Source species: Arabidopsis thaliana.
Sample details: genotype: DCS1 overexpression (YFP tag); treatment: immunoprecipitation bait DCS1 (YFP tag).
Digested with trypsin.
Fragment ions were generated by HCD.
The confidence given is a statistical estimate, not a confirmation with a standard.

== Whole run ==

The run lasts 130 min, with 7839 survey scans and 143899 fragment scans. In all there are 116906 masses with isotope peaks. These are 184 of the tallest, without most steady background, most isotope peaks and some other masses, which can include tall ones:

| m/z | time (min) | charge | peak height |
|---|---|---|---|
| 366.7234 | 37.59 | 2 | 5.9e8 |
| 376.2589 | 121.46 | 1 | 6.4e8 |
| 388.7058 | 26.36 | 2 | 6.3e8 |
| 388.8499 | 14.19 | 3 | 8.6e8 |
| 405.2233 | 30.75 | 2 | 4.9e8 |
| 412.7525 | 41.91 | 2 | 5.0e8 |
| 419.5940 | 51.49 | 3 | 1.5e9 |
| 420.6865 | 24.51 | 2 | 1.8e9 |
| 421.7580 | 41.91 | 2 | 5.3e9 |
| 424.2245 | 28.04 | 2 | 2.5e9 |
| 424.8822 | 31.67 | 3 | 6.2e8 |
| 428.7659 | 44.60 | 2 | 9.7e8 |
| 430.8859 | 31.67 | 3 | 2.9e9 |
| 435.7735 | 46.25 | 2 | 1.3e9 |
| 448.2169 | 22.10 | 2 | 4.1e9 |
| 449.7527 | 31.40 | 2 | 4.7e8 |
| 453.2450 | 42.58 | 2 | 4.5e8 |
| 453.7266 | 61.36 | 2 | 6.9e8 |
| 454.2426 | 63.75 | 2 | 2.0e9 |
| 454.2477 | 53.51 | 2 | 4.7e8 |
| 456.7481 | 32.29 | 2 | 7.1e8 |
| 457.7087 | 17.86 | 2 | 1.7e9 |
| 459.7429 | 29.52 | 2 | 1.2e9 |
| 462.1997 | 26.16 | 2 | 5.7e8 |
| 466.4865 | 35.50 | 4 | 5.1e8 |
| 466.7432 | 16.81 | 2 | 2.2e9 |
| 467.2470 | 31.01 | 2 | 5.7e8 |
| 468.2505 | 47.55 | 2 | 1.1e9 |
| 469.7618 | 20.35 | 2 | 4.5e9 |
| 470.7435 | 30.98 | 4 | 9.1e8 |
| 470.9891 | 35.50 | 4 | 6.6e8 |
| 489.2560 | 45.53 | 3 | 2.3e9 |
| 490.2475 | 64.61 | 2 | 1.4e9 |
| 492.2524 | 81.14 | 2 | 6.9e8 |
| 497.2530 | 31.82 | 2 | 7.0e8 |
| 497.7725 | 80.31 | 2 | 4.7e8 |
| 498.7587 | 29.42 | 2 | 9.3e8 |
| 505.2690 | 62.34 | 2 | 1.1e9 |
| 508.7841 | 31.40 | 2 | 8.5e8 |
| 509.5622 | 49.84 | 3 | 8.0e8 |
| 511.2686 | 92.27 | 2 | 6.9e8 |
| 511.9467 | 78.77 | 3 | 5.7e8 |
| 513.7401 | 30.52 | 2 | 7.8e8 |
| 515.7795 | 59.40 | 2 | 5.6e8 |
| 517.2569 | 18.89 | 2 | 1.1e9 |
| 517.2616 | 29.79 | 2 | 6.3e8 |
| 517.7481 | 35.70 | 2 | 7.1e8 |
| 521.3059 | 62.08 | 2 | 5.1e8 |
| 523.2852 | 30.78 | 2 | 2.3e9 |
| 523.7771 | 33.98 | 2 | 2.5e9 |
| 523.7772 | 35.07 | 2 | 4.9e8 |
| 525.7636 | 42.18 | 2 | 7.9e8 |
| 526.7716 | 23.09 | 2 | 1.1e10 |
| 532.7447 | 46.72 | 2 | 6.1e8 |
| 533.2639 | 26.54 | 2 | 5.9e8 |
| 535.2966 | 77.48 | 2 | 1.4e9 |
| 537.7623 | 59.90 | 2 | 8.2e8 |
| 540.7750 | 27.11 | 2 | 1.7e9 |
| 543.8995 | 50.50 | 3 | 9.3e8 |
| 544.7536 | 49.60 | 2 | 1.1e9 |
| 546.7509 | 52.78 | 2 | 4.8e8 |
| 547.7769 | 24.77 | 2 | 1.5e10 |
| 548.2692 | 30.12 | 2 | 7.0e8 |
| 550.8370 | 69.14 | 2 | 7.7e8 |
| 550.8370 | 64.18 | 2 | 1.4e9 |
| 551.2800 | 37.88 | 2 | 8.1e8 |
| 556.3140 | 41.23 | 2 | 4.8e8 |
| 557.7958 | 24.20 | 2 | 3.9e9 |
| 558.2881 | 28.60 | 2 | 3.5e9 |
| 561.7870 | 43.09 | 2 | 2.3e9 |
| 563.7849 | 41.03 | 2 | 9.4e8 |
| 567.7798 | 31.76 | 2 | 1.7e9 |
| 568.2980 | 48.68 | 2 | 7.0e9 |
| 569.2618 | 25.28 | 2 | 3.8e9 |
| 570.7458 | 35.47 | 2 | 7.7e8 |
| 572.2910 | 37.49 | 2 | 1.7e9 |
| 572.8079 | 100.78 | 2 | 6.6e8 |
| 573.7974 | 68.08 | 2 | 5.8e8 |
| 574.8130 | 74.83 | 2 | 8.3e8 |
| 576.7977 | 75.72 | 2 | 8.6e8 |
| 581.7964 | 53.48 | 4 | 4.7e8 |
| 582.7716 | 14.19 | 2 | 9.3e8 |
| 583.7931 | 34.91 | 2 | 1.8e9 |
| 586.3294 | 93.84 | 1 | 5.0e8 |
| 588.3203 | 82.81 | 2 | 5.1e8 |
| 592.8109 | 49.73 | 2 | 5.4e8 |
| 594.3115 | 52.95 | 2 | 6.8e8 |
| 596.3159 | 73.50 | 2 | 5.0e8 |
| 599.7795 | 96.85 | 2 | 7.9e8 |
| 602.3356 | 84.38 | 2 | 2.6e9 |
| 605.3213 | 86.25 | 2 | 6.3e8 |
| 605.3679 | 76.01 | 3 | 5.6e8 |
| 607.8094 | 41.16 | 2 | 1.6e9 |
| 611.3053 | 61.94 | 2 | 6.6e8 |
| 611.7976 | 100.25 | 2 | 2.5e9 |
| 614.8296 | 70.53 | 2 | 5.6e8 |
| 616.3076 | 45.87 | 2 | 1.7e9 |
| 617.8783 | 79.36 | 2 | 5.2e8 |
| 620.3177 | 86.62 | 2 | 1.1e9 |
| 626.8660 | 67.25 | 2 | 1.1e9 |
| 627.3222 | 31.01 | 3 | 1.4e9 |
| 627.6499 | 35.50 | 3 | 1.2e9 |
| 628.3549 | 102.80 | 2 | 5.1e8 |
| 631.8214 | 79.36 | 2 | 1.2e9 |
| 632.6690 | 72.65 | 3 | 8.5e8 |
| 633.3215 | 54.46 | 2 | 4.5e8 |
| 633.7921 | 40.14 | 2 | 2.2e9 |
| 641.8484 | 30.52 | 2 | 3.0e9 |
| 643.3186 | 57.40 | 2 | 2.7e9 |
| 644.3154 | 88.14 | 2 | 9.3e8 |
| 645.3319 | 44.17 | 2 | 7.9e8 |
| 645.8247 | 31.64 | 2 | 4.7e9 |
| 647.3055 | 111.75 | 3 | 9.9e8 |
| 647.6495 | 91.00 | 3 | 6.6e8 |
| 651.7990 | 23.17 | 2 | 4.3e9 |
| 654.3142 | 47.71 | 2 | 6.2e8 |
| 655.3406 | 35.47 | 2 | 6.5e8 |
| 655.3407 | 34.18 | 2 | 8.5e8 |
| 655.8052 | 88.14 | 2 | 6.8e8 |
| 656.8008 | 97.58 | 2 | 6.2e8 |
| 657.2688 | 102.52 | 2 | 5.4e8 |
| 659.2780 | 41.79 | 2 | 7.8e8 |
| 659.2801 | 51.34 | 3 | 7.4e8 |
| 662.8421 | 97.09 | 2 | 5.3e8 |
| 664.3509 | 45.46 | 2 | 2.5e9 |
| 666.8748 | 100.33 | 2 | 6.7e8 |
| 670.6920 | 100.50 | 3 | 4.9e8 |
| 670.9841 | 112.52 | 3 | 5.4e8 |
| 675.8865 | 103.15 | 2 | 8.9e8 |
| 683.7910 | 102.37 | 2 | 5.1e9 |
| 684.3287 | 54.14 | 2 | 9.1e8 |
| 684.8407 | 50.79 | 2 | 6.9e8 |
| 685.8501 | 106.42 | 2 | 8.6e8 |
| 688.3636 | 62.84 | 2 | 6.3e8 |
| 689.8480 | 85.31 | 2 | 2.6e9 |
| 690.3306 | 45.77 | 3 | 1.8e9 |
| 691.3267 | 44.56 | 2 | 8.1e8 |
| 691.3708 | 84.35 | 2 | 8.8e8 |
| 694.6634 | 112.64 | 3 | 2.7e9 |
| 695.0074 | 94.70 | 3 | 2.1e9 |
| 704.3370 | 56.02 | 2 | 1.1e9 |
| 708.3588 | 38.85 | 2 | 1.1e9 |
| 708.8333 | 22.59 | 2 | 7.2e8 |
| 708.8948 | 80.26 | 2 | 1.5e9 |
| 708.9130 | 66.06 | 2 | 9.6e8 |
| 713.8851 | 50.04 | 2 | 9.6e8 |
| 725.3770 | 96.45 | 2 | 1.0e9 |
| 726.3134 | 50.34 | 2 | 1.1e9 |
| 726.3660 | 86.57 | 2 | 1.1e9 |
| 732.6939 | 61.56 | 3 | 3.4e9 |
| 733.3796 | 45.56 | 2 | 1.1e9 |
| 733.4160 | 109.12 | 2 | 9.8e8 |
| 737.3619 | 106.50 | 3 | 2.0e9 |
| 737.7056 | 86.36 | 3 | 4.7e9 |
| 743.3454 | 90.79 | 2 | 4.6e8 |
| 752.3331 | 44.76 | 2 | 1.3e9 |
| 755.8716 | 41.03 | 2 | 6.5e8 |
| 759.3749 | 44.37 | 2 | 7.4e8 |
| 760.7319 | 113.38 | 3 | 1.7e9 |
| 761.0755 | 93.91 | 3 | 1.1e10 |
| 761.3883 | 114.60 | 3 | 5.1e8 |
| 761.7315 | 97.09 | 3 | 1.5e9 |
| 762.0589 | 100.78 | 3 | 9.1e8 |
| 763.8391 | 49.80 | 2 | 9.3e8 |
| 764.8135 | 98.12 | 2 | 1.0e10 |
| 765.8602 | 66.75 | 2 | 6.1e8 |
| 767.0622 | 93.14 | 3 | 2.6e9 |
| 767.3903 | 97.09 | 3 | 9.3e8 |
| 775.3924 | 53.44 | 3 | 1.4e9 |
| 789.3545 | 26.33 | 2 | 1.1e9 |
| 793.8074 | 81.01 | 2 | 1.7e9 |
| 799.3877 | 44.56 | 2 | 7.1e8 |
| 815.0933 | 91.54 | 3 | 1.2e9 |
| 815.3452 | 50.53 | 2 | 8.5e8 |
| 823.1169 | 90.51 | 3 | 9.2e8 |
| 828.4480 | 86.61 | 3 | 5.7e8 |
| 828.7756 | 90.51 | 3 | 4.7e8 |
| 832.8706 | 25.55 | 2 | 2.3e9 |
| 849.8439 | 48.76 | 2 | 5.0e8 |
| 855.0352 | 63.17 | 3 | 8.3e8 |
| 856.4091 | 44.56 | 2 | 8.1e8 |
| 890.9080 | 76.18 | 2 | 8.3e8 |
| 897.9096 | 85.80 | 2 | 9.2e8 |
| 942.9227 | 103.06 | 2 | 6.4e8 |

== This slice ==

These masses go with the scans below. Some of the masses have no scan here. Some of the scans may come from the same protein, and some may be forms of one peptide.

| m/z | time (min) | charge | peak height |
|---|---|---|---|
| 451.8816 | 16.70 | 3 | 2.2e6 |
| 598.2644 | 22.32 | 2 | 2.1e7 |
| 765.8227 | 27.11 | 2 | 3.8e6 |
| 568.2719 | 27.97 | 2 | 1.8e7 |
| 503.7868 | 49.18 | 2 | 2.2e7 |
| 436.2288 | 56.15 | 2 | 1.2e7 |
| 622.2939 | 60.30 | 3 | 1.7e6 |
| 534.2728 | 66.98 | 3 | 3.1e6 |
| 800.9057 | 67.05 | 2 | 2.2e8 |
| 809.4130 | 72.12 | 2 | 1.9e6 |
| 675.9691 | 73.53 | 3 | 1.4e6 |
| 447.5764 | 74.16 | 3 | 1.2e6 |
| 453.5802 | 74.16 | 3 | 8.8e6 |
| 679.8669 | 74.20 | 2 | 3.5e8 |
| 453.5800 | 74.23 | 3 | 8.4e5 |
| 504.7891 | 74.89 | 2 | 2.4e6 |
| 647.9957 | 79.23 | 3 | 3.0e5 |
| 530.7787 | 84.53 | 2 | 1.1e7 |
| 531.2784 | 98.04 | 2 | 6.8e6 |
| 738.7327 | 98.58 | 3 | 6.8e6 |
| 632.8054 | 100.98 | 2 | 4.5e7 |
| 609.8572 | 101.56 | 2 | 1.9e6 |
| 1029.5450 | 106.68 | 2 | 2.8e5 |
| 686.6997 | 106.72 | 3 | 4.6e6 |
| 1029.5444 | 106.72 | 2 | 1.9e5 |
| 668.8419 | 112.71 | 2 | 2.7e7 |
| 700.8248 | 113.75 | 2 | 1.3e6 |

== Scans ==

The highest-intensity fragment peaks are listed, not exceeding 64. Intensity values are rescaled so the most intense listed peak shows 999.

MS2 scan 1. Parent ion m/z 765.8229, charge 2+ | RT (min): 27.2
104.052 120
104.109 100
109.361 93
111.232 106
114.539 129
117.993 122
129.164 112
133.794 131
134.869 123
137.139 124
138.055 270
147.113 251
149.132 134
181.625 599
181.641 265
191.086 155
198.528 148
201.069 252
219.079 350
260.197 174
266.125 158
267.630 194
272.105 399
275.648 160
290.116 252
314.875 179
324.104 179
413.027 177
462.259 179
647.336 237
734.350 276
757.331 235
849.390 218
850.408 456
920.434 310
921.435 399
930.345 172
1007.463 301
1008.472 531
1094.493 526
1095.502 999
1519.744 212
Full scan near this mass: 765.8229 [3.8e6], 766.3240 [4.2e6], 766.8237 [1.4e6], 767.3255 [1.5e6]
ID: MSAM(+15.99)SSASDNASDLK (confidence 99%)
Protein: ATP synthase gamma chain 1, chloroplastic (ATPC1, Q01908)
Ions assigned: 104.052 M immonium, 147.113 y1+, 191.086 a2+, 201.069 b2-H2O+, 219.079 b2+, 260.197 y2+, 272.105 b3-H2O+, 290.116 b3+, 462.259 y4+, 647.336 y6+, 849.390 y8+, 920.434 y9+, 1007.463 y10+, 1094.493 y11+

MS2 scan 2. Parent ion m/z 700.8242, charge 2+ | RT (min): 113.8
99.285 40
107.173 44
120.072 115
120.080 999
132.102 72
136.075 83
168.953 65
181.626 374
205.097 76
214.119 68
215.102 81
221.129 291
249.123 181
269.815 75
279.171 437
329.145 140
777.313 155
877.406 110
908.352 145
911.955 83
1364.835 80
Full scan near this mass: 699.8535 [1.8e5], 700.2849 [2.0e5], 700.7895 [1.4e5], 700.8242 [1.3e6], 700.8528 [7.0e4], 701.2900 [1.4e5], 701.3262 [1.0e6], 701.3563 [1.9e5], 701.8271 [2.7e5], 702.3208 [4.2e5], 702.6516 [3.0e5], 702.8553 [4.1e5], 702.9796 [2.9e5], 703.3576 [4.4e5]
ID: VNDMTSEMITFL (confidence 99%)
Protein: Thiohydroximate-O-sulfate sulfur/sulfate-lyase (nitrile-forming) NSP1 (NSP1, Q9SDM9)
Ions assigned: 120.080 F immonium, 132.102 y1+, 214.119 b2+, 221.129 TF-CO internal, 249.123 TF internal, 279.171 y2+, 329.145 b3+, 777.313 b7+, 908.352 b8+

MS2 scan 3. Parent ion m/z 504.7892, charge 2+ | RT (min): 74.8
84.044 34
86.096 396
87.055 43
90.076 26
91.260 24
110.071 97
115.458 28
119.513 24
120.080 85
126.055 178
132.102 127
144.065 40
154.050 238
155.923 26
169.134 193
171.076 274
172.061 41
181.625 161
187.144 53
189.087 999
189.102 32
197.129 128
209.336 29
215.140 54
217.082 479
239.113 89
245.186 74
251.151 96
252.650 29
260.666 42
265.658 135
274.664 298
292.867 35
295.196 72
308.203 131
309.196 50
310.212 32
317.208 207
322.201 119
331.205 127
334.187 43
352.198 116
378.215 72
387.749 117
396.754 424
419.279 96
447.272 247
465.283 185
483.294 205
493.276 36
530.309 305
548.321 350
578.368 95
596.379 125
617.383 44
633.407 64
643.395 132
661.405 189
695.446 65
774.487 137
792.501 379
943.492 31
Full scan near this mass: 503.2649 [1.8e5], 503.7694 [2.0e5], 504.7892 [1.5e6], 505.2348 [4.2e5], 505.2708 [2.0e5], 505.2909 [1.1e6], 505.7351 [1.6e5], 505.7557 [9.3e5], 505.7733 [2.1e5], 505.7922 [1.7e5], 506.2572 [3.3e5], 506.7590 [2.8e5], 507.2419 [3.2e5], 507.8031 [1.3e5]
ID: SEPVIHTLL (confidence 99%)
Protein: ATP synthase gamma chain 1, chloroplastic (ATPC1, Q01908)
Ions assigned: 84.044 E-H2O immonium, 86.096 L/I immonium, 110.071 H immonium, 132.102 y1+, 169.134 PV-CO internal, 187.144 TL-CO internal, 189.087 a2+, 197.129 PV internal, 215.140 TL internal, 217.082 b2+, 239.113 HT internal, 245.186 y2+, 251.151 IH internal, 310.212 PVI internal, 334.187 IHT-H2O internal, 352.198 IHT internal, 387.749 y7-H2O++, 396.754 y7++, 447.272 PVIH internal, 465.283 y4-H2O+, 483.294 y4+, 548.321 PVIHT internal, 578.368 y5-H2O+, 596.379 y5+, 661.405 PVIHTL internal, 695.446 y6+, 774.487 y7-H2O+, 792.501 y7+

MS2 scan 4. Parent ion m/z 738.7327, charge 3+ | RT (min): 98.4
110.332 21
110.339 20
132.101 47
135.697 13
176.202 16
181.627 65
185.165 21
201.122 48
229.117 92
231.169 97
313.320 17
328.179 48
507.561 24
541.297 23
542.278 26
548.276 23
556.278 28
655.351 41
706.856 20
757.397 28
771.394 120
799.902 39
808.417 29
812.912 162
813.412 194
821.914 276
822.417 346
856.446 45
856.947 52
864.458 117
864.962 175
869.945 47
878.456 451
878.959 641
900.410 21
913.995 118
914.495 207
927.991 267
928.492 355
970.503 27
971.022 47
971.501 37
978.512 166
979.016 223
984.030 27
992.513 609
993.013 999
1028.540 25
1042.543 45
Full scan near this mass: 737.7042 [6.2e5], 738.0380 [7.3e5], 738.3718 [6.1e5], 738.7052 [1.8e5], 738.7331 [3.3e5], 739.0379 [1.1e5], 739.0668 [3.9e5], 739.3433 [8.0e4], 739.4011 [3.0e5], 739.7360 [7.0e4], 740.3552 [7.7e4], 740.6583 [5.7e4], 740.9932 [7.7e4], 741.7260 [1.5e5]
ID: RAQEAVVNGRPFSETLVEVL (confidence 90%)
Protein: ATP synthase gamma chain 1, chloroplastic (ATPC1, Q01908)
Ions assigned: 132.101 y1+, 231.169 y2+, 328.179 b6++, 541.297 b10++, 556.278 b5+, 655.351 b6+, 771.394 b14++, 812.912 b15-H2O++, 813.412 b15-NH3++, 821.914 b15++, 822.417 b15++ isotope, 869.945 b16-NH3++, 878.456 b16++, 878.959 b16++ isotope, 927.991 b17++, 928.492 b17++ isotope, 992.513 b18++, 993.013 b18++ isotope

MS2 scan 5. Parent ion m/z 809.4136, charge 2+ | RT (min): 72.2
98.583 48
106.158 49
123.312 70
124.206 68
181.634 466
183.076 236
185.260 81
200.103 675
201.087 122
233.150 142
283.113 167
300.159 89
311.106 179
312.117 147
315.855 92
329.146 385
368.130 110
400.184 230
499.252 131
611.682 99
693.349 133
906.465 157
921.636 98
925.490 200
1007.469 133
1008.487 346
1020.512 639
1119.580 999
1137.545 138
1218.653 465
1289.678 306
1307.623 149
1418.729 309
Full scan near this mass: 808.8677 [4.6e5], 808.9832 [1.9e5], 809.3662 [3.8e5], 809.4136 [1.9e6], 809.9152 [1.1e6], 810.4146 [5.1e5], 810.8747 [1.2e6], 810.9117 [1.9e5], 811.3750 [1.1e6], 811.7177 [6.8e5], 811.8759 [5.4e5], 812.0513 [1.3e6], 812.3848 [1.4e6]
ID: AQEAVVNGRPFSETL (confidence 99%)
Protein: ATP synthase gamma chain 1, chloroplastic (ATPC1, Q01908)
Ions assigned: 183.076 b2-NH3+, 200.103 b2+, 201.087 EA internal, 233.150 y2+, 300.159 EAV internal, 312.117 b3-NH3+, 329.146 b3+, 400.184 b4+, 499.252 b5+, 693.349 y6+, 906.465 y8+, 925.490 b9+, 1020.512 y9+, 1119.580 y10+, 1218.653 y11+, 1289.678 y12+, 1418.729 y13+

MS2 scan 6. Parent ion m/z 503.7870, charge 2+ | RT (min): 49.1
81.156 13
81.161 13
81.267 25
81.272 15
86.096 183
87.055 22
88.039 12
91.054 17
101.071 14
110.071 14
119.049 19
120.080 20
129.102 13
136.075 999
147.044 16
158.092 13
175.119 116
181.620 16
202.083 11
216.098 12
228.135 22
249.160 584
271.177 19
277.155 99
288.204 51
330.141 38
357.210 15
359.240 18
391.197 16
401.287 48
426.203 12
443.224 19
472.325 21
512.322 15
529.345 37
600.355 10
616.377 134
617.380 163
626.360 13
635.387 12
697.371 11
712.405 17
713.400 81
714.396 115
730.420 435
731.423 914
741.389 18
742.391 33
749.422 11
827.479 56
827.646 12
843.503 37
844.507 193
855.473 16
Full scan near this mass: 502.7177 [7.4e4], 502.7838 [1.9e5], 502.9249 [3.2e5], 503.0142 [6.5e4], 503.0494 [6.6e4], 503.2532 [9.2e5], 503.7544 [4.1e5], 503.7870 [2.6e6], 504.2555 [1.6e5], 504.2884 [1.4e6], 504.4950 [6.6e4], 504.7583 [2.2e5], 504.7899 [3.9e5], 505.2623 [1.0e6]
ID: YLNSQILR (confidence 99%)
Protein: ATP synthase gamma chain 1, chloroplastic (ATPC1, Q01908) (or a close relative)
Ions assigned: 86.096 L/I immonium, 87.055 N immonium, 101.071 Q immonium, 136.075 Y immonium, 158.092 y1-NH3+, 175.119 y1+, 202.083 NS internal, 216.098 SQ internal, 228.135 LN internal, 249.160 a2+, 271.177 y2-NH3+, 277.155 b2+, 288.204 y2+, 330.141 NSQ internal, 391.197 b3+, 401.287 y3+, 443.224 LNSQ internal, 512.322 y4-NH3+, 529.345 y4+, 616.377 y5+, 712.405 y6-H2O+, 713.400 y6-NH3+, 730.420 y6+, 843.503 y7+

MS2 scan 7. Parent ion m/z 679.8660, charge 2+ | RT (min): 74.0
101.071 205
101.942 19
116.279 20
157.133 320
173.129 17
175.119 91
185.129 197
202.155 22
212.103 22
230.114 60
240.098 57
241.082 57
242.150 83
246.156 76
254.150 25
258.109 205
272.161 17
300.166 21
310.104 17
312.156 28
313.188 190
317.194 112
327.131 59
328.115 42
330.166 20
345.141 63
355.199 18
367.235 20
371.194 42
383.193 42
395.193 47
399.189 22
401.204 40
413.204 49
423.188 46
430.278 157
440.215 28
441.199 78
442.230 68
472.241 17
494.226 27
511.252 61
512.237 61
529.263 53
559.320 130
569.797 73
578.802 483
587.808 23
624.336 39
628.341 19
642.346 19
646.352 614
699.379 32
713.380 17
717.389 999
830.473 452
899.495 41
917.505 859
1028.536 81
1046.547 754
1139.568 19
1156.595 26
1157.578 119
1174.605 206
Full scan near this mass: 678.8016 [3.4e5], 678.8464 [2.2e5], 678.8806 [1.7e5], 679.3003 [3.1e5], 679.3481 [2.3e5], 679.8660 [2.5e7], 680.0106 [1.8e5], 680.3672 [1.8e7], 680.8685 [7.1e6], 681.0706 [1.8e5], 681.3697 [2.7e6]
ID: ALQESLASELAAR (confidence 99%)
Protein: ATP synthase gamma chain 1, chloroplastic (ATPC1, Q01908)
Ions assigned: 101.071 Q immonium, 157.133 a2+, 175.119 y1+, 185.129 b2+, 230.114 QE-CO internal, 240.098 QE-H2O internal, 242.150 LQ internal, 246.156 y2+, 254.150 SLA-H2O internal, 258.109 QE internal, 272.161 SLA internal, 300.166 y3-NH3+, 312.156 ESL-H2O internal, 313.188 b3+, 317.194 y3+, 327.131 QES-H2O internal, 330.166 ESL internal, 345.141 QES internal, 371.194 LQE internal, 401.204 ESLA internal, 430.278 y4+, 442.230 b4+, 511.252 b5-H2O+, 512.237 b5-NH3+, 529.263 b5+, 559.320 y5+, 578.802 y11-H2O++, 587.808 y11++, 624.336 b6-H2O+, 628.341 y6-H2O+, 642.346 b6+, 646.352 y6+, 699.379 y7-H2O+, 713.380 b7+, 717.389 y7+, 830.473 y8+, 899.495 y9-H2O+, 917.505 y9+, 1028.536 y10-H2O+, 1046.547 y10+, 1156.595 y11-H2O+, 1157.578 y11-NH3+, 1174.605 y11+

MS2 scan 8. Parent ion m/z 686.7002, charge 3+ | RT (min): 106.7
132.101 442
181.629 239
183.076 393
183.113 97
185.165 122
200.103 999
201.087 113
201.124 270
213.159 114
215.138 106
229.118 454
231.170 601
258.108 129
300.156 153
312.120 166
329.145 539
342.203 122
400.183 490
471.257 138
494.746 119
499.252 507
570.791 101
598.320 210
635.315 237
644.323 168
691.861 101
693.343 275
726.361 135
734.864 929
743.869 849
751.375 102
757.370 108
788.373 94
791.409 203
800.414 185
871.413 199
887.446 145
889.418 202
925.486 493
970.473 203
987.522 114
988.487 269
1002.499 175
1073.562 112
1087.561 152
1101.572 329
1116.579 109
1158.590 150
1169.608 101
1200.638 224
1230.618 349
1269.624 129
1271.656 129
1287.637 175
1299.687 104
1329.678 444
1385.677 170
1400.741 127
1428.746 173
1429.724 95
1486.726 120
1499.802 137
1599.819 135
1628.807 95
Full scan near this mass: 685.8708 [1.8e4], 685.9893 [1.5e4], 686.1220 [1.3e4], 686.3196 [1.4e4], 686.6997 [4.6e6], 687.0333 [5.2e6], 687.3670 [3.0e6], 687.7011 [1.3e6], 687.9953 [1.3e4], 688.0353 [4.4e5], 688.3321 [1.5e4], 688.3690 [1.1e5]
Against scan 4, this peptide measures about 156.10 Da lighter. Shared peaks include scan 4's y1+ and y2+. Shifted by that mass, divided by the ion's charge: scan 4's b5+ to 400.183 (b4+ here), b6+ to 499.252 (b5+ here), b14++ to 693.343 (b13++ here), b15++ to 743.869 (b14++ here), b16++ to 800.414 (b15++ here).
ID: AQEAVVNGRPFSETLVEVL (confidence 99%)
Protein: ATP synthase gamma chain 1, chloroplastic (ATPC1, Q01908)
Ions assigned: 132.101 y1+, 183.076 b2-NH3+, 200.103 b2+, 201.087 EA internal, 201.124 VE-CO internal, 213.159 y2-H2O+, 215.138 TL internal, 229.118 VE internal, 231.170 y2+, 258.108 QE internal, 300.156 EAV internal, 312.120 b3-NH3+, 329.145 b3+, 342.203 y3-H2O+, 400.183 b4+, 471.257 a5+, 499.252 b5+, 598.320 b6+, 693.343 b13++, 734.864 b14-H2O++, 743.869 b14++, 751.375 b8-H2O+, 791.409 b15-H2O++, 800.414 b15++, 925.486 b9+, 1169.608 b11+, 1385.677 b13+, 1486.726 b14+, 1599.819 b15+

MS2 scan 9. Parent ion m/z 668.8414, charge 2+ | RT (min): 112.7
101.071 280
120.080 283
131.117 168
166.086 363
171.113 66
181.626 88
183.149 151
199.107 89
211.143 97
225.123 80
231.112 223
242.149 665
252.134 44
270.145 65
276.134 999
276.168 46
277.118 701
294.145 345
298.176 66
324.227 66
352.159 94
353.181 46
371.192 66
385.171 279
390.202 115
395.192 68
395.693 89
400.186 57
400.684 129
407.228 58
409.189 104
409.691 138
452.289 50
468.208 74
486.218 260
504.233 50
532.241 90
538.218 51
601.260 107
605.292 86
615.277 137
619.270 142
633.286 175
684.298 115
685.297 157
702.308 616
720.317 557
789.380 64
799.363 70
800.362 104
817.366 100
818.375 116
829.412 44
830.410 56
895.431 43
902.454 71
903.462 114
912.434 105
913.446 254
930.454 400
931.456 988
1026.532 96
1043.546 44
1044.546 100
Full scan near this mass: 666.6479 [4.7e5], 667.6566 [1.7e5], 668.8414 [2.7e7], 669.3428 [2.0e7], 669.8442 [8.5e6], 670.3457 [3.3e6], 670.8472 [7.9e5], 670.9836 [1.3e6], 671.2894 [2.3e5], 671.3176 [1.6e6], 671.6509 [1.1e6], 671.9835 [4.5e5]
ID: TPTADFSPILQF (confidence 98%)
Protein: ATP synthase gamma chain 1, chloroplastic (ATPC1, Q01908)
Ions assigned: 101.071 Q immonium, 120.080 F immonium, 166.086 y1+, 171.113 a2+, 183.149 PI-CO internal, 199.107 b2+, 211.143 PI internal, 242.149 LQ internal, 252.134 PTA-H2O internal, 270.145 PTA internal, 276.134 y2-H2O+, 277.118 y2-NH3+, 294.145 y2+, 298.176 SPI internal, 324.227 PIL internal, 353.181 b4-H2O+, 371.192 b4+, 385.171 PTAD internal, 390.202 y3-NH3+, 407.228 y3+, 452.289 PILQ internal, 468.208 b5-H2O+, 486.218 b5+, 532.241 PTADF internal, 605.292 a6+, 615.277 b6-H2O+, 619.270 PTADFS internal, 633.286 b6+, 702.308 b7-H2O+, 720.317 b7+, 789.380 a8+, 799.363 b8-H2O+, 817.366 b8+, 902.454 a9+, 930.454 b9+, 1043.546 b10+

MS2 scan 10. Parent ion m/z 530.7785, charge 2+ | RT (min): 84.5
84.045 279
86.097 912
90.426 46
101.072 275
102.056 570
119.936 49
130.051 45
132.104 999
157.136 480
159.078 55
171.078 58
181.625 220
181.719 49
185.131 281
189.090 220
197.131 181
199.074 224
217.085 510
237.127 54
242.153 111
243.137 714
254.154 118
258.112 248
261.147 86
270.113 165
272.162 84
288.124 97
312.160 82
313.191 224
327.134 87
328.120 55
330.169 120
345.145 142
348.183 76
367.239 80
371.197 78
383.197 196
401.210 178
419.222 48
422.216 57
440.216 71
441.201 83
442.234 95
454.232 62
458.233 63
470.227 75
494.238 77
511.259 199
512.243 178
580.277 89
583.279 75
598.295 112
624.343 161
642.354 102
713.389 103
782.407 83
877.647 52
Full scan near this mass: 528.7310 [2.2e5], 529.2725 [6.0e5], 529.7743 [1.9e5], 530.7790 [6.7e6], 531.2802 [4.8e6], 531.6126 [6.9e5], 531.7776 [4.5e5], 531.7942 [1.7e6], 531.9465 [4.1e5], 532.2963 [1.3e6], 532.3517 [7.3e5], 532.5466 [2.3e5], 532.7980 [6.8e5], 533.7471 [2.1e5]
Against scan 7, the neutral mass is about 298.17 Da lighter. Recurring here: that scan's b2+, b3+, b4+, b6+ and b7+. Shifted by that mass: that scan's y4+ to 132.104 (y1+ here), y5+ to 261.147 (y2+ here), y6+ to 348.183 (y3+ here), y7+ to 419.222 (y4+ here).
ID: ALQESLASEL (confidence 99%)
Protein: ATP synthase gamma chain 1, chloroplastic (ATPC1, Q01908) (or a close relative)
Ions assigned: 84.045 E-H2O immonium, 86.097 L/I immonium, 101.072 Q immonium, 102.056 E immonium, 132.104 y1+, 157.136 a2+, 159.078 AS internal, 185.131 b2+, 189.090 ES-CO internal, 199.074 ES-H2O internal, 217.085 ES internal, 242.153 LQ internal, 243.137 y2-H2O+, 254.154 SLA-H2O internal, 258.112 QE internal, 261.147 y2+, 270.113 ASE-H2O internal, 272.162 SLA internal, 288.124 ASE internal, 313.191 b3+, 327.134 QES-H2O internal, 330.169 y3-H2O+, 345.145 QES internal, 348.183 y3+, 371.197 LQE internal, 401.210 y4-H2O+, 419.222 y4+, 442.234 b4+, 458.233 LQES internal, 511.259 b5-H2O+, 512.243 b5-NH3+, 624.343 b6-H2O+, 642.354 b6+, 713.389 b7+, 782.407 b8-H2O+

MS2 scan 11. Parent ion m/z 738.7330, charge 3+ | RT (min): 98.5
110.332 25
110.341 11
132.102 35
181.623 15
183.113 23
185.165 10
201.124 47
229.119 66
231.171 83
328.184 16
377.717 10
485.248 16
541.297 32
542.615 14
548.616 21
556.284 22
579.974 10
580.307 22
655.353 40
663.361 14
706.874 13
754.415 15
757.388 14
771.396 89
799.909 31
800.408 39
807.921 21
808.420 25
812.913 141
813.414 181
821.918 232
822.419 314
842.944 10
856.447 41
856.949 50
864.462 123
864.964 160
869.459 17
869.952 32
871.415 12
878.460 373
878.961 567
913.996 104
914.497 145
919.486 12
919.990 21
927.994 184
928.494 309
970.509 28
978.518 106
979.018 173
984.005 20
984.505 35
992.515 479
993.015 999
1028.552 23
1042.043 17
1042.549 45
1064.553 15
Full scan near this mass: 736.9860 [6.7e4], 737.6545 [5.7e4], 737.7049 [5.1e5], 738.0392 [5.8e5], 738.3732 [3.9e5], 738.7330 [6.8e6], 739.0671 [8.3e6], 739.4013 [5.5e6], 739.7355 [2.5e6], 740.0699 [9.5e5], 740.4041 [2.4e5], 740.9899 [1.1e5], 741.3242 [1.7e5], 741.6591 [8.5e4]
Same precursor as scan 4 and at about the same time. Shared peaks include scan 4's b10++, b14++, b15++, b16++, b17++, b18++, y1+ and y2+.
ID: RAQEAVVNGRPFSETLVEVL (confidence 99%)
Protein: ATP synthase gamma chain 1, chloroplastic (ATPC1, Q01908)
Ions assigned: 132.102 y1+, 231.171 y2+, 328.184 VEV internal, 377.717 b7++, 485.248 b4+, 541.297 b10++, 556.284 b5+, 655.353 b6+, 663.361 b12++, 706.874 b13++, 754.415 b7+, 771.396 b14++, 812.913 b15-H2O++, 813.414 b15-H2O++ isotope, 821.918 b15++, 822.419 b15++ isotope, 869.459 b16-H2O++, 869.952 b16-NH3++, 878.460 b16++, 878.961 b16++ isotope, 919.486 b17-NH3++, 919.990 b17-NH3++ isotope, 927.994 b17++, 928.494 b17++ isotope, 984.005 b18-NH3++, 984.505 b18-NH3++ isotope, 992.515 b18++, 993.015 b18++ isotope, 1042.043 b19++, 1064.553 b10-NH3+

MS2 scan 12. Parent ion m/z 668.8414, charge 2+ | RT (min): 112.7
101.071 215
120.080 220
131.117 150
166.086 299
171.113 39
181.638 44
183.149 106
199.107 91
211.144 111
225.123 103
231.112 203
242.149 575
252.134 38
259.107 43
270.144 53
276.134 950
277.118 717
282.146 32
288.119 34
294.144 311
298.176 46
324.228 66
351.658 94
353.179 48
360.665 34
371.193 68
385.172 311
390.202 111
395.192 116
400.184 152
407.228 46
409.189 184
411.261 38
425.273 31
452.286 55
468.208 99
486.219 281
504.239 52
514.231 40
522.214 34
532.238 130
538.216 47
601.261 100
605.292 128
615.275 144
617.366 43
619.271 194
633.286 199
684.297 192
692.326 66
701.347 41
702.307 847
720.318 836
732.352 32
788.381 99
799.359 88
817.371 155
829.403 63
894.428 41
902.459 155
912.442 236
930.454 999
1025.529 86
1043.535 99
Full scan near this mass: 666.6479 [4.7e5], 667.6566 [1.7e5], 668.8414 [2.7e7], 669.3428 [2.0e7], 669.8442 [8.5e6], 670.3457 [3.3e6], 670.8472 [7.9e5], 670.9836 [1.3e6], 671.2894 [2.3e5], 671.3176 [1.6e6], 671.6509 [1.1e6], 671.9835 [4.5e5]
Same precursor as scan 9 and at about the same time. Shared peaks include scan 9's b6+, b7+, b8+, b9+, b10+, y1+, y2+ and y3+.
ID: TPTADFSPILQF (confidence 98%)
Protein: ATP synthase gamma chain 1, chloroplastic (ATPC1, Q01908)
Ions assigned: 101.071 Q immonium, 120.080 F immonium, 166.086 y1+, 171.113 a2+, 183.149 PI-CO internal, 199.107 b2+, 211.144 PI internal, 242.149 LQ internal, 252.134 PTA-H2O internal, 270.144 PTA internal, 276.134 y2-H2O+, 277.118 y2-NH3+, 282.146 b3-H2O+, 288.119 TAD internal, 294.144 y2+, 298.176 SPI internal, 324.228 PIL internal, 353.179 b4-H2O+, 371.193 b4+, 385.172 PTAD internal, 390.202 y3-NH3+, 407.228 y3+, 411.261 SPIL internal, 452.286 PILQ internal, 468.208 b5-H2O+, 486.219 b5+, 532.238 PTADF internal, 605.292 a6+, 615.275 b6-H2O+, 617.366 y5+, 619.271 PTADFS internal, 633.286 b6+, 692.326 a7+, 702.307 b7-H2O+, 720.318 b7+, 799.359 b8-H2O+, 817.371 b8+, 902.459 a9+, 912.442 b9-H2O+, 930.454 b9+, 1025.529 b10-H2O+, 1043.535 b10+

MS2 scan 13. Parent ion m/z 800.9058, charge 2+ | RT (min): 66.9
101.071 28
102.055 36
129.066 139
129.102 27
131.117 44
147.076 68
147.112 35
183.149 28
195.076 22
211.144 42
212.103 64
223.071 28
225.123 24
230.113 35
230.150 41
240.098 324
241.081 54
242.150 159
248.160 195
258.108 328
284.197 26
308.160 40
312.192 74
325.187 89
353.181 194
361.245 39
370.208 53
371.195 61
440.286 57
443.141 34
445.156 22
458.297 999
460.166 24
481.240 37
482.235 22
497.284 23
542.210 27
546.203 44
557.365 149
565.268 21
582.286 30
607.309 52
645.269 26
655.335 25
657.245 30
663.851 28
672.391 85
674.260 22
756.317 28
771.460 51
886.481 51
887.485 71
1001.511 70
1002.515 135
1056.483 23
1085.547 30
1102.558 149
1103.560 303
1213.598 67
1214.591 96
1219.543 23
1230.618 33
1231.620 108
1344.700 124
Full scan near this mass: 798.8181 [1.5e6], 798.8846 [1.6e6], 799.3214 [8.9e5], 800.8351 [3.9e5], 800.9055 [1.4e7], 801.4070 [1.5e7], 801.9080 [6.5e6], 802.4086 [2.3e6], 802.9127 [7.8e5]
ID: EQLQTDDVDVPLTK (confidence 99%)
Protein: ATP synthase gamma chain 1, chloroplastic (ATPC1, Q01908)
Ions assigned: 101.071 Q immonium, 102.055 a1+, 129.102 y1-H2O+, 147.112 y1+, 183.149 PL-CO internal, 211.144 PL internal, 230.113 a2+, 230.150 y2-H2O+, 240.098 b2-H2O+, 241.081 b2-NH3+, 242.150 QL internal, 248.160 y2+, 258.108 b2+, 312.192 PLT internal, 353.181 b3-H2O+, 361.245 y3+, 370.208 QLQ internal, 371.195 b3+, 440.286 y4-H2O+, 445.156 DDVD internal, 458.297 y4+, 460.166 QTDD internal, 481.240 b4-H2O+, 557.365 y5+, 582.286 b5-H2O+, 672.391 y6+, 771.460 y7+, 886.481 y8+, 1001.511 y9+, 1102.558 y10+, 1213.598 y11-NH3+, 1214.591 y11-NH3+ isotope, 1230.618 y11+

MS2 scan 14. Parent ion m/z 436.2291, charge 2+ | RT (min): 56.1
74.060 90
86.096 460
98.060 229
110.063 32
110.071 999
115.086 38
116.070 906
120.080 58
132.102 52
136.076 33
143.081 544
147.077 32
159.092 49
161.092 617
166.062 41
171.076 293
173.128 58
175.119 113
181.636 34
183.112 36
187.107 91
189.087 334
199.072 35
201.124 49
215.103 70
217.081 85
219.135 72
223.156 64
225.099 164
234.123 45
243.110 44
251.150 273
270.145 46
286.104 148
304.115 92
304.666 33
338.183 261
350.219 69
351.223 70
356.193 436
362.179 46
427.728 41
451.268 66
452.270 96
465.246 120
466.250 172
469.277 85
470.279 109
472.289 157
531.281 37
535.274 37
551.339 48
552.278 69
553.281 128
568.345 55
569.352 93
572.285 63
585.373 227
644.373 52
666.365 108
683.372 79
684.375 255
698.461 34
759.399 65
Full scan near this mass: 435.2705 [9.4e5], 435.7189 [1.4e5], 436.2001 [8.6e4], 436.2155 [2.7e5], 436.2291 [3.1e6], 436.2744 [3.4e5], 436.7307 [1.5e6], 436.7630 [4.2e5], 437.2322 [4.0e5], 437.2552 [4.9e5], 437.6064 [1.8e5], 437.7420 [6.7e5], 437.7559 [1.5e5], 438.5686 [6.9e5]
ID: STDVLHSL (confidence 99%)
Protein: Thiohydroximate-O-sulfate sulfur/sulfate-lyase (nitrile-forming) NSP1 (NSP1, Q9SDM9) (or a close relative)
Ions assigned: 74.060 T immonium, 86.096 L/I immonium, 110.071 H immonium, 132.102 y1+, 161.092 a2+, 171.076 b2-H2O+, 187.107 DV-CO internal, 189.087 b2+, 199.072 TD-H2O internal, 201.124 y2-H2O+, 215.103 DV internal, 217.081 TD internal, 219.135 y2+, 223.156 LH-CO internal, 225.099 HS internal, 251.150 LH internal, 286.104 b3-H2O+, 304.115 b3+, 338.183 y3-H2O+, 350.219 VLH internal, 356.193 y3+, 451.268 y4-H2O+, 465.246 DVLH internal, 469.277 y4+, 568.345 y5+, 683.372 y6+

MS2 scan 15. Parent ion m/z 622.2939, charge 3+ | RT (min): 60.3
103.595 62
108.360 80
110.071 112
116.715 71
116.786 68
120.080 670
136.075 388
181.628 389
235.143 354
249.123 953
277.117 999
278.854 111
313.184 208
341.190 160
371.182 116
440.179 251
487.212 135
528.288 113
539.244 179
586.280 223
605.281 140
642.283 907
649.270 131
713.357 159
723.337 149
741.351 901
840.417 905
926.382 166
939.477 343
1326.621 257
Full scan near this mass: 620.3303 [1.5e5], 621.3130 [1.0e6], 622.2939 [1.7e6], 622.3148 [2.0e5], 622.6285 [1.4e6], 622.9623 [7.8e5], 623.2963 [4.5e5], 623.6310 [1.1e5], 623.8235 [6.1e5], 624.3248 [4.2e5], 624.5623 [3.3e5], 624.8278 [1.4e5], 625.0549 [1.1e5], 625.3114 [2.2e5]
ID: FEYVN(+0.98)GSQVVVGDEHGK (confidence 90%)
Protein: Thiohydroximate-O-sulfate sulfur/sulfate-lyase (nitrile-forming) NSP1 (NSP1, Q9SDM9) (or a close relative)
Ions assigned: 110.071 H immonium, 120.080 F immonium, 136.075 Y immonium, 249.123 a2+, 277.117 b2+, 341.190 y3+, 371.182 y7++, 440.179 b3+, 539.244 b4+, 642.283 y6+, 713.357 y14++, 723.337 y7-H2O+, 741.351 y7+, 840.417 y8+, 926.382 b8+, 939.477 y9+, 1326.621 y13+

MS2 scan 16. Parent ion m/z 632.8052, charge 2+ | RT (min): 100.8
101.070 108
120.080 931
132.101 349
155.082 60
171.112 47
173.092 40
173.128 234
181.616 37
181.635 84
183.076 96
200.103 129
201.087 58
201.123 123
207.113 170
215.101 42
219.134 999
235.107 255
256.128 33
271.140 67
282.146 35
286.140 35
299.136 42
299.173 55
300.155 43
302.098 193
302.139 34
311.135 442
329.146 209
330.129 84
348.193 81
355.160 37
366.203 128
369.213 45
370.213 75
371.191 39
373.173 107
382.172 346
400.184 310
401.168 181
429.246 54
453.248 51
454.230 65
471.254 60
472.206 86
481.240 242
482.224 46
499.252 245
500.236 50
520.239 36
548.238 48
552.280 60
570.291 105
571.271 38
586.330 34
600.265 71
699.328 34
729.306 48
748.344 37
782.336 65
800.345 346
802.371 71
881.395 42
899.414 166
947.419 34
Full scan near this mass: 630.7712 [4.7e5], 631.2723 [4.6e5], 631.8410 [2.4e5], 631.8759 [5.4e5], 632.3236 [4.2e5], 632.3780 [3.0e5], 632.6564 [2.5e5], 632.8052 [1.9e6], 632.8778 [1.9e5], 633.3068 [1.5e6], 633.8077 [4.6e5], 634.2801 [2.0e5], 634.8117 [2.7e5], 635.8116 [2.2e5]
ID: EAQAVADDVFSL (confidence 99%)
Protein: ATP synthase gamma chain 1, chloroplastic (ATPC1, Q01908)
Ions assigned: 101.070 Q immonium, 120.080 F immonium, 132.101 y1+, 171.112 AV internal, 173.092 a2+, 183.076 b2-H2O+, 200.103 AQ internal, 201.087 b2+, 201.123 y2-H2O+, 207.113 FS-CO internal, 215.101 DV internal, 219.134 y2+, 235.107 FS internal, 271.140 AQA internal, 286.140 VAD internal, 299.173 QAV internal, 302.098 ADD internal, 311.135 b3-H2O+, 329.146 b3+, 330.129 DDV internal, 348.193 y3-H2O+, 366.203 y3+, 370.213 AQAV internal, 382.172 b4-H2O+, 400.184 b4+, 401.168 VADD internal, 471.254 a5+, 481.240 b5-H2O+, 482.224 b5-NH3+, 499.252 b5+, 552.280 b6-H2O+, 570.291 b6+, 748.344 y7-H2O+, 782.336 b8-H2O+, 800.345 b8+, 881.395 b9-H2O+, 899.414 b9+

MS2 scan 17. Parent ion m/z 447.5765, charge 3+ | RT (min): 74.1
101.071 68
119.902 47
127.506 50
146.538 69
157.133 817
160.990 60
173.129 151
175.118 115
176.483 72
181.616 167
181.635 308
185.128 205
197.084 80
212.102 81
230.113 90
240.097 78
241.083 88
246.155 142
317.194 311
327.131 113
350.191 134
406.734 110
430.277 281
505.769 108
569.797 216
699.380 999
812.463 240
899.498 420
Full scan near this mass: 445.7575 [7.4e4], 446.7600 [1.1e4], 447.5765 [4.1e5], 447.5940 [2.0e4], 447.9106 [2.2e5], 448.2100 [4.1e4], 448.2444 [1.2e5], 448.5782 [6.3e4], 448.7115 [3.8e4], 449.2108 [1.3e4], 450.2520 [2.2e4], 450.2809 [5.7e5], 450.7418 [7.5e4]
ID: ALQESLAS(-18.01)ELAAR (confidence 45%); or ALQESLASE(-18.01)LAAR (confidence 45%)
The doubt is over which residue is modified.
Protein: ATP synthase gamma chain 1, chloroplastic (ATPC1, Q01908)
Ions assigned for the leading candidate: 101.071 Q immonium, 157.133 a2+, 175.118 y1+, 185.128 b2+, 246.155 y2+, 317.194 y3+, 350.191 y7++, 406.734 y8++, 430.277 y4+, 505.769 y10-H2O++, 569.797 y11-H2O++, 699.380 y7+, 812.463 y8+, 899.498 y9+

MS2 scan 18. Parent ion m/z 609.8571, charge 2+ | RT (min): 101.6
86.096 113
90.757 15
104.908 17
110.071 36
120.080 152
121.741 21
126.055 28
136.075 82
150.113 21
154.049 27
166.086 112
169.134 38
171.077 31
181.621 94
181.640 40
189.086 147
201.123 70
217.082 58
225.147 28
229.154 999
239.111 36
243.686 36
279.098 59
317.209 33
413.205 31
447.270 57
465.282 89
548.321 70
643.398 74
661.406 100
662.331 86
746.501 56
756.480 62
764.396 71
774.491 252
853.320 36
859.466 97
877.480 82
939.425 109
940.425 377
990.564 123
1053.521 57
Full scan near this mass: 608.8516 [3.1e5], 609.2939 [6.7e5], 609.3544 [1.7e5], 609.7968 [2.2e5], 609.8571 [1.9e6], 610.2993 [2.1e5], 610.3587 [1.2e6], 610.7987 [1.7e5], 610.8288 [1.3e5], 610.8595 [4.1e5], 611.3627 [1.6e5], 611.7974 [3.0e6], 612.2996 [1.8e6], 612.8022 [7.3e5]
ID: SEPVIHTLLPL (confidence 99%)
Protein: ATP synthase gamma chain 1, chloroplastic (ATPC1, Q01908)
Ions assigned: 86.096 L/I immonium, 110.071 H immonium, 189.086 a2+, 217.082 b2+, 229.154 y2+, 413.205 b4+, 447.270 PVIH internal, 465.282 IHTL internal, 548.321 PVIHT internal, 661.406 PVIHTL internal, 764.396 b7+, 859.466 b8-H2O+, 877.480 b8+, 990.564 b9+

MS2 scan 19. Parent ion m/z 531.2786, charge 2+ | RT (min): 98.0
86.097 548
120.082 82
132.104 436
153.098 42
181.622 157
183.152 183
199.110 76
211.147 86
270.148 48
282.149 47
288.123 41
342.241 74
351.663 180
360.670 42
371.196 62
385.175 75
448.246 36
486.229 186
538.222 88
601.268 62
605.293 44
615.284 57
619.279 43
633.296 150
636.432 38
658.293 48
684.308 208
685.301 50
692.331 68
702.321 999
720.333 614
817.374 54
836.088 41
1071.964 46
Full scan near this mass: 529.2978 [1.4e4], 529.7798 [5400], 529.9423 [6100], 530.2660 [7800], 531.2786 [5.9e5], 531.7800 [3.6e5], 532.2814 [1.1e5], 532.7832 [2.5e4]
Relative to scan 9, the neutral mass is about 275.13 Da lighter. Recurring here: that scan's b2+, b4+, b5+, b6+, b7+ and b8+. Moved by the same mass: scan 9's y3+ to 132.104 (y1+ here).
ID: TPTADFSPIL (confidence 98%)
Protein: ATP synthase gamma chain 1, chloroplastic (ATPC1, Q01908)
Ions assigned: 86.097 L/I immonium, 120.082 F immonium, 132.104 y1+, 183.152 PI-CO internal, 199.110 b2+, 211.147 PI internal, 270.148 PTA internal, 282.149 b3-H2O+, 288.123 TAD internal, 342.241 y3+, 371.196 b4+, 385.175 PTAD internal, 486.229 b5+, 615.284 b6-H2O+, 619.279 PTADFS internal, 633.296 b6+, 692.331 a7+, 702.321 b7-H2O+, 720.333 b7+, 817.374 b8+

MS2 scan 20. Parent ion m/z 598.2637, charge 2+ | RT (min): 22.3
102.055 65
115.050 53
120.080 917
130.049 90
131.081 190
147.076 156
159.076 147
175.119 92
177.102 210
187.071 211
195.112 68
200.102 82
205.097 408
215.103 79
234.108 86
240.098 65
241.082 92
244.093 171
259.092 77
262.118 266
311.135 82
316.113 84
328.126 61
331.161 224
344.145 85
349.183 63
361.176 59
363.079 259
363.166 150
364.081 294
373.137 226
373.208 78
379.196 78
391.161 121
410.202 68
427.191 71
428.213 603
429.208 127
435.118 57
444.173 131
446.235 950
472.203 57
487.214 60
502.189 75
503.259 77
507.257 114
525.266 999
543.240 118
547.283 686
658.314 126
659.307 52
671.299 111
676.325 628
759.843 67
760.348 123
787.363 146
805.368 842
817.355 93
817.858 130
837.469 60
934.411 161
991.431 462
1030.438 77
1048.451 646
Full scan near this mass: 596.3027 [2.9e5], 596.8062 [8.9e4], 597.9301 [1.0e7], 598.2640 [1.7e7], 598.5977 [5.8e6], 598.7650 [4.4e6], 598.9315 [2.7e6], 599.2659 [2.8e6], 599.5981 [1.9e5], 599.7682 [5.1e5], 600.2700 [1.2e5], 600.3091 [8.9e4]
ID: FGGEEETPSSR (confidence 99%)
Protein: Thiohydroximate-O-sulfate sulfur/sulfate-lyase (nitrile-forming) NSP1 (NSP1, Q9SDM9) (or a close relative)
Ions assigned: 102.055 E immonium, 115.050 GG internal, 120.080 F immonium, 159.076 GE-CO internal, 175.119 y1+, 177.102 a2+, 187.071 GE internal, 205.097 b2+, 241.082 EE-H2O internal, 244.093 GGE internal, 259.092 EE internal, 262.118 b3+, 316.113 GEE internal, 349.183 y3+, 363.166 a4+, 373.137 GGEE internal, 391.161 b4+, 429.208 y4-NH3+, 446.235 y4+, 487.214 y9-H2O++, 502.189 b5-H2O+, 547.283 y5+, 658.314 y6-H2O+, 676.325 y6+, 787.363 y7-H2O+, 805.368 y7+, 934.411 y8+, 991.431 y9+, 1030.438 y10-H2O+, 1048.451 y10+
Probable co-eluting peptide: VDEQAQPPPSQ/2 at m/z 598.28, with 147.076 y1+, 215.103 b2+, 234.108 y2+, 331.161 y3+, 344.145 b3+, 428.213 y4+, 472.203 b4+, 525.266 y5+, 543.240 b5+, 671.299 b6+

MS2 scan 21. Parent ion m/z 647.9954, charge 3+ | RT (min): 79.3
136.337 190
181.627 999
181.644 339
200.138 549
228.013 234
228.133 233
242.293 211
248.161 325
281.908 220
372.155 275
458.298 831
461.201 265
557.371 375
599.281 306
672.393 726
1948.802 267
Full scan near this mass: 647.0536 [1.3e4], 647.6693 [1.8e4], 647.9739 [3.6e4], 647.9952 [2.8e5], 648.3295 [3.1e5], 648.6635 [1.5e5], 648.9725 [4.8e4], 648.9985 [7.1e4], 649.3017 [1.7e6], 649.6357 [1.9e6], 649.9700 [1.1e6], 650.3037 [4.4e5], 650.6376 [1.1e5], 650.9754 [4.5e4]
Relative to scan 13, the neutral mass is about 341.17 Da heavier. Shared peaks include that scan's y2+, y4+, y5+ and y6+. Shifted by that mass: scan 13's b2+ to 599.281 (b5+ here).
ID: NINEQLQTDDVDVPLTK (confidence 90%)
Protein: ATP synthase gamma chain 1, chloroplastic (ATPC1, Q01908)
Ions assigned: 200.138 a2+, 228.133 b2+, 248.161 y2+, 372.155 NEQ internal, 458.298 y4+, 557.371 y5+, 599.281 b5+, 672.393 y6+

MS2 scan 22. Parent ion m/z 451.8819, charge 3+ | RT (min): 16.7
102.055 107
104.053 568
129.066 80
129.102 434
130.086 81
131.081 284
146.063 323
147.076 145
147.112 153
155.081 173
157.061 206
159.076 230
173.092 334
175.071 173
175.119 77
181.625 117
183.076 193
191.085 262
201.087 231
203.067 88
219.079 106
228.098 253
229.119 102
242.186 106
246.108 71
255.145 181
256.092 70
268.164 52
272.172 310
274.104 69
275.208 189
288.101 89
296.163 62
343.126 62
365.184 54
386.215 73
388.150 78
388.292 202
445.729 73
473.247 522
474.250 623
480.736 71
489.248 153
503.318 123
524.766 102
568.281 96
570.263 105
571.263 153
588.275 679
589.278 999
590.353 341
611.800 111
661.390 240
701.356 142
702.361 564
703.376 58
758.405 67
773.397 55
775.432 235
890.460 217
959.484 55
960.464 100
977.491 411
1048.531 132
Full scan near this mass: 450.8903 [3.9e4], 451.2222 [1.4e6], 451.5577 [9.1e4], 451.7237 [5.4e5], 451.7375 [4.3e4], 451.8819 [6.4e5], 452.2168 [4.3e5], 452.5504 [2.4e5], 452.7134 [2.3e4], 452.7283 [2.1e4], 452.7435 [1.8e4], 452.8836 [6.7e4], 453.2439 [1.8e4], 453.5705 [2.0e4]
ID: MSSASDNASDLKK (confidence 99%)
Protein: ATP synthase gamma chain 1, chloroplastic (ATPC1, Q01908)
Ions assigned: 104.053 M immonium, 129.102 y1-H2O+, 130.086 y1-NH3+, 147.112 y1+, 191.085 a2+, 219.079 b2+, 228.098 SSA-H2O internal, 246.108 SSA internal, 256.092 ASD-H2O internal, 274.104 ASD internal, 275.208 y2+, 288.101 b3-H2O+, 388.150 ASDN internal, 388.292 y3+, 445.729 y8++, 480.736 y9-NH3++, 489.248 y9++, 503.318 y4+, 524.766 y10++, 568.281 y11++, 590.353 y5+, 611.800 y12++, 661.390 y6+, 758.405 y7-NH3+, 775.432 y7+, 890.460 y8+, 959.484 y9-H2O+, 960.464 y9-NH3+, 977.491 y9+, 1048.531 y10+

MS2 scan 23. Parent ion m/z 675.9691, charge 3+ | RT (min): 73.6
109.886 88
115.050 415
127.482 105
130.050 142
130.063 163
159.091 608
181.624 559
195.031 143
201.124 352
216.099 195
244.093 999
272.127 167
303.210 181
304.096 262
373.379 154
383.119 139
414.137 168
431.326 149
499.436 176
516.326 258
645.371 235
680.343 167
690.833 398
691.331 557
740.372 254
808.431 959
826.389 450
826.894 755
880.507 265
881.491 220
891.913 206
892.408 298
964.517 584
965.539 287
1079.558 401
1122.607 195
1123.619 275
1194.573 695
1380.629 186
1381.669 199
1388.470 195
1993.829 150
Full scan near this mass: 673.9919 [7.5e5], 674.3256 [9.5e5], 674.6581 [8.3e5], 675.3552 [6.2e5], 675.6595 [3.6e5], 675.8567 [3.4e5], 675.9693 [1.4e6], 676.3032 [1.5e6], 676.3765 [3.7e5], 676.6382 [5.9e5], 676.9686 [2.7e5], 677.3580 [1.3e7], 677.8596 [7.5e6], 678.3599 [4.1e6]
ID: GGEMGDVWDDGVYENVRK (confidence 99%)
Protein: Thiohydroximate-O-sulfate sulfur/sulfate-lyase (nitrile-forming) NSP1 (NSP1, Q9SDM9)
Ions assigned: 115.050 b2+, 159.091 W immonium, 216.099 a3+, 244.093 b3+, 272.127 GDV internal, 303.210 y2+, 304.096 MGD internal, 414.137 b5-H2O+, 516.326 y4+, 645.371 y5+, 690.833 y11++, 691.331 y11++ isotope, 740.372 y12++, 808.431 y6+, 826.389 y14++, 826.894 y14++ isotope, 891.913 y15++, 892.408 y15++ isotope, 964.517 y8+, 1079.558 y9+, 1194.573 y10+, 1380.629 y11+

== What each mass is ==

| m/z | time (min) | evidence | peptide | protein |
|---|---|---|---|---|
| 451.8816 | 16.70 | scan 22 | MSSASDNASDLKK | ATPC1 |
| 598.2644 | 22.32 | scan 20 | FGGEEETPSSR | NSP1 (or a close relative) |
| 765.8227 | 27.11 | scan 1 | MSAM(+15.99)SSASDNASDLK | ATPC1 |
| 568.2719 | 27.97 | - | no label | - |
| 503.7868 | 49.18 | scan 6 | YLNSQILR | ATPC1 (or a close relative) |
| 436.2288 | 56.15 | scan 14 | STDVLHSL | NSP1 (or a close relative) |
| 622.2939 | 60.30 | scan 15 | FEYVN(+0.98)GSQVVVGDEHGK | NSP1 (or a close relative) |
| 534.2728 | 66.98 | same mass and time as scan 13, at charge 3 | EQLQTDDVDVPLTK | ATPC1 |
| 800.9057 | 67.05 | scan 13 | EQLQTDDVDVPLTK | ATPC1 |
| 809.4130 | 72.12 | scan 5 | AQEAVVNGRPFSETL | ATPC1 |
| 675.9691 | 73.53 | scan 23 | GGEMGDVWDDGVYENVRK | NSP1 |
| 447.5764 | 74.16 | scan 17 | ALQESLAS(-18.01)ELAAR (site uncertain) | ATPC1 |
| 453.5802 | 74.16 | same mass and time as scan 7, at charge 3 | ALQESLASELAAR | ATPC1 |
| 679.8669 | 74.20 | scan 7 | ALQESLASELAAR | ATPC1 |
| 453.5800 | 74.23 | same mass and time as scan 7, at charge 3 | ALQESLASELAAR | ATPC1 |
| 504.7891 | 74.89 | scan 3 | SEPVIHTLL | ATPC1 |
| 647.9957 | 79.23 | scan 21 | NINEQLQTDDVDVPLTK | ATPC1 |
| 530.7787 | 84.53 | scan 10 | ALQESLASEL | ATPC1 (or a close relative) |
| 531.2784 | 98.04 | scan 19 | TPTADFSPIL | ATPC1 |
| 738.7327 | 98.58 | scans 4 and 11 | RAQEAVVNGRPFSETLVEVL | ATPC1 |
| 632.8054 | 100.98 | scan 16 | EAQAVADDVFSL | ATPC1 |
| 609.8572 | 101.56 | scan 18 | SEPVIHTLLPL | ATPC1 |
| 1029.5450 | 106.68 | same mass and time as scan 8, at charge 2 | AQEAVVNGRPFSETLVEVL | ATPC1 |
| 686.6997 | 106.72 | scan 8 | AQEAVVNGRPFSETLVEVL | ATPC1 |
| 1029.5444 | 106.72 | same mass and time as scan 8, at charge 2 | AQEAVVNGRPFSETLVEVL | ATPC1 |
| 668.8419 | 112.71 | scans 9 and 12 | TPTADFSPILQF | ATPC1 |
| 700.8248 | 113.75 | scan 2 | VNDMTSEMITFL | NSP1 |

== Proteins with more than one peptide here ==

- Scans 1, 3, 4, 5, 6, 7, 8, 9, 10, 11, 12, 13, 16, 17, 18, 19, 21 and 22: 15 peptides of ATP synthase gamma chain 1, chloroplastic (ATPC1, Q01908). These scans cover residues 83-102, 104-120, 199-210, 232-242, 282-293 and 308-344 of its 373 residues. 2 of the peptides could also come from a close relative.
- Scans 2, 14, 15, 20 and 23: 5 peptides of Thiohydroximate-O-sulfate sulfur/sulfate-lyase (nitrile-forming) NSP1 (NSP1, Q9SDM9). These scans cover residues 9-26, 41-57, 84-95, 130-137 and 420-430 of its 470 residues. 3 of the peptides could also come from a close relative.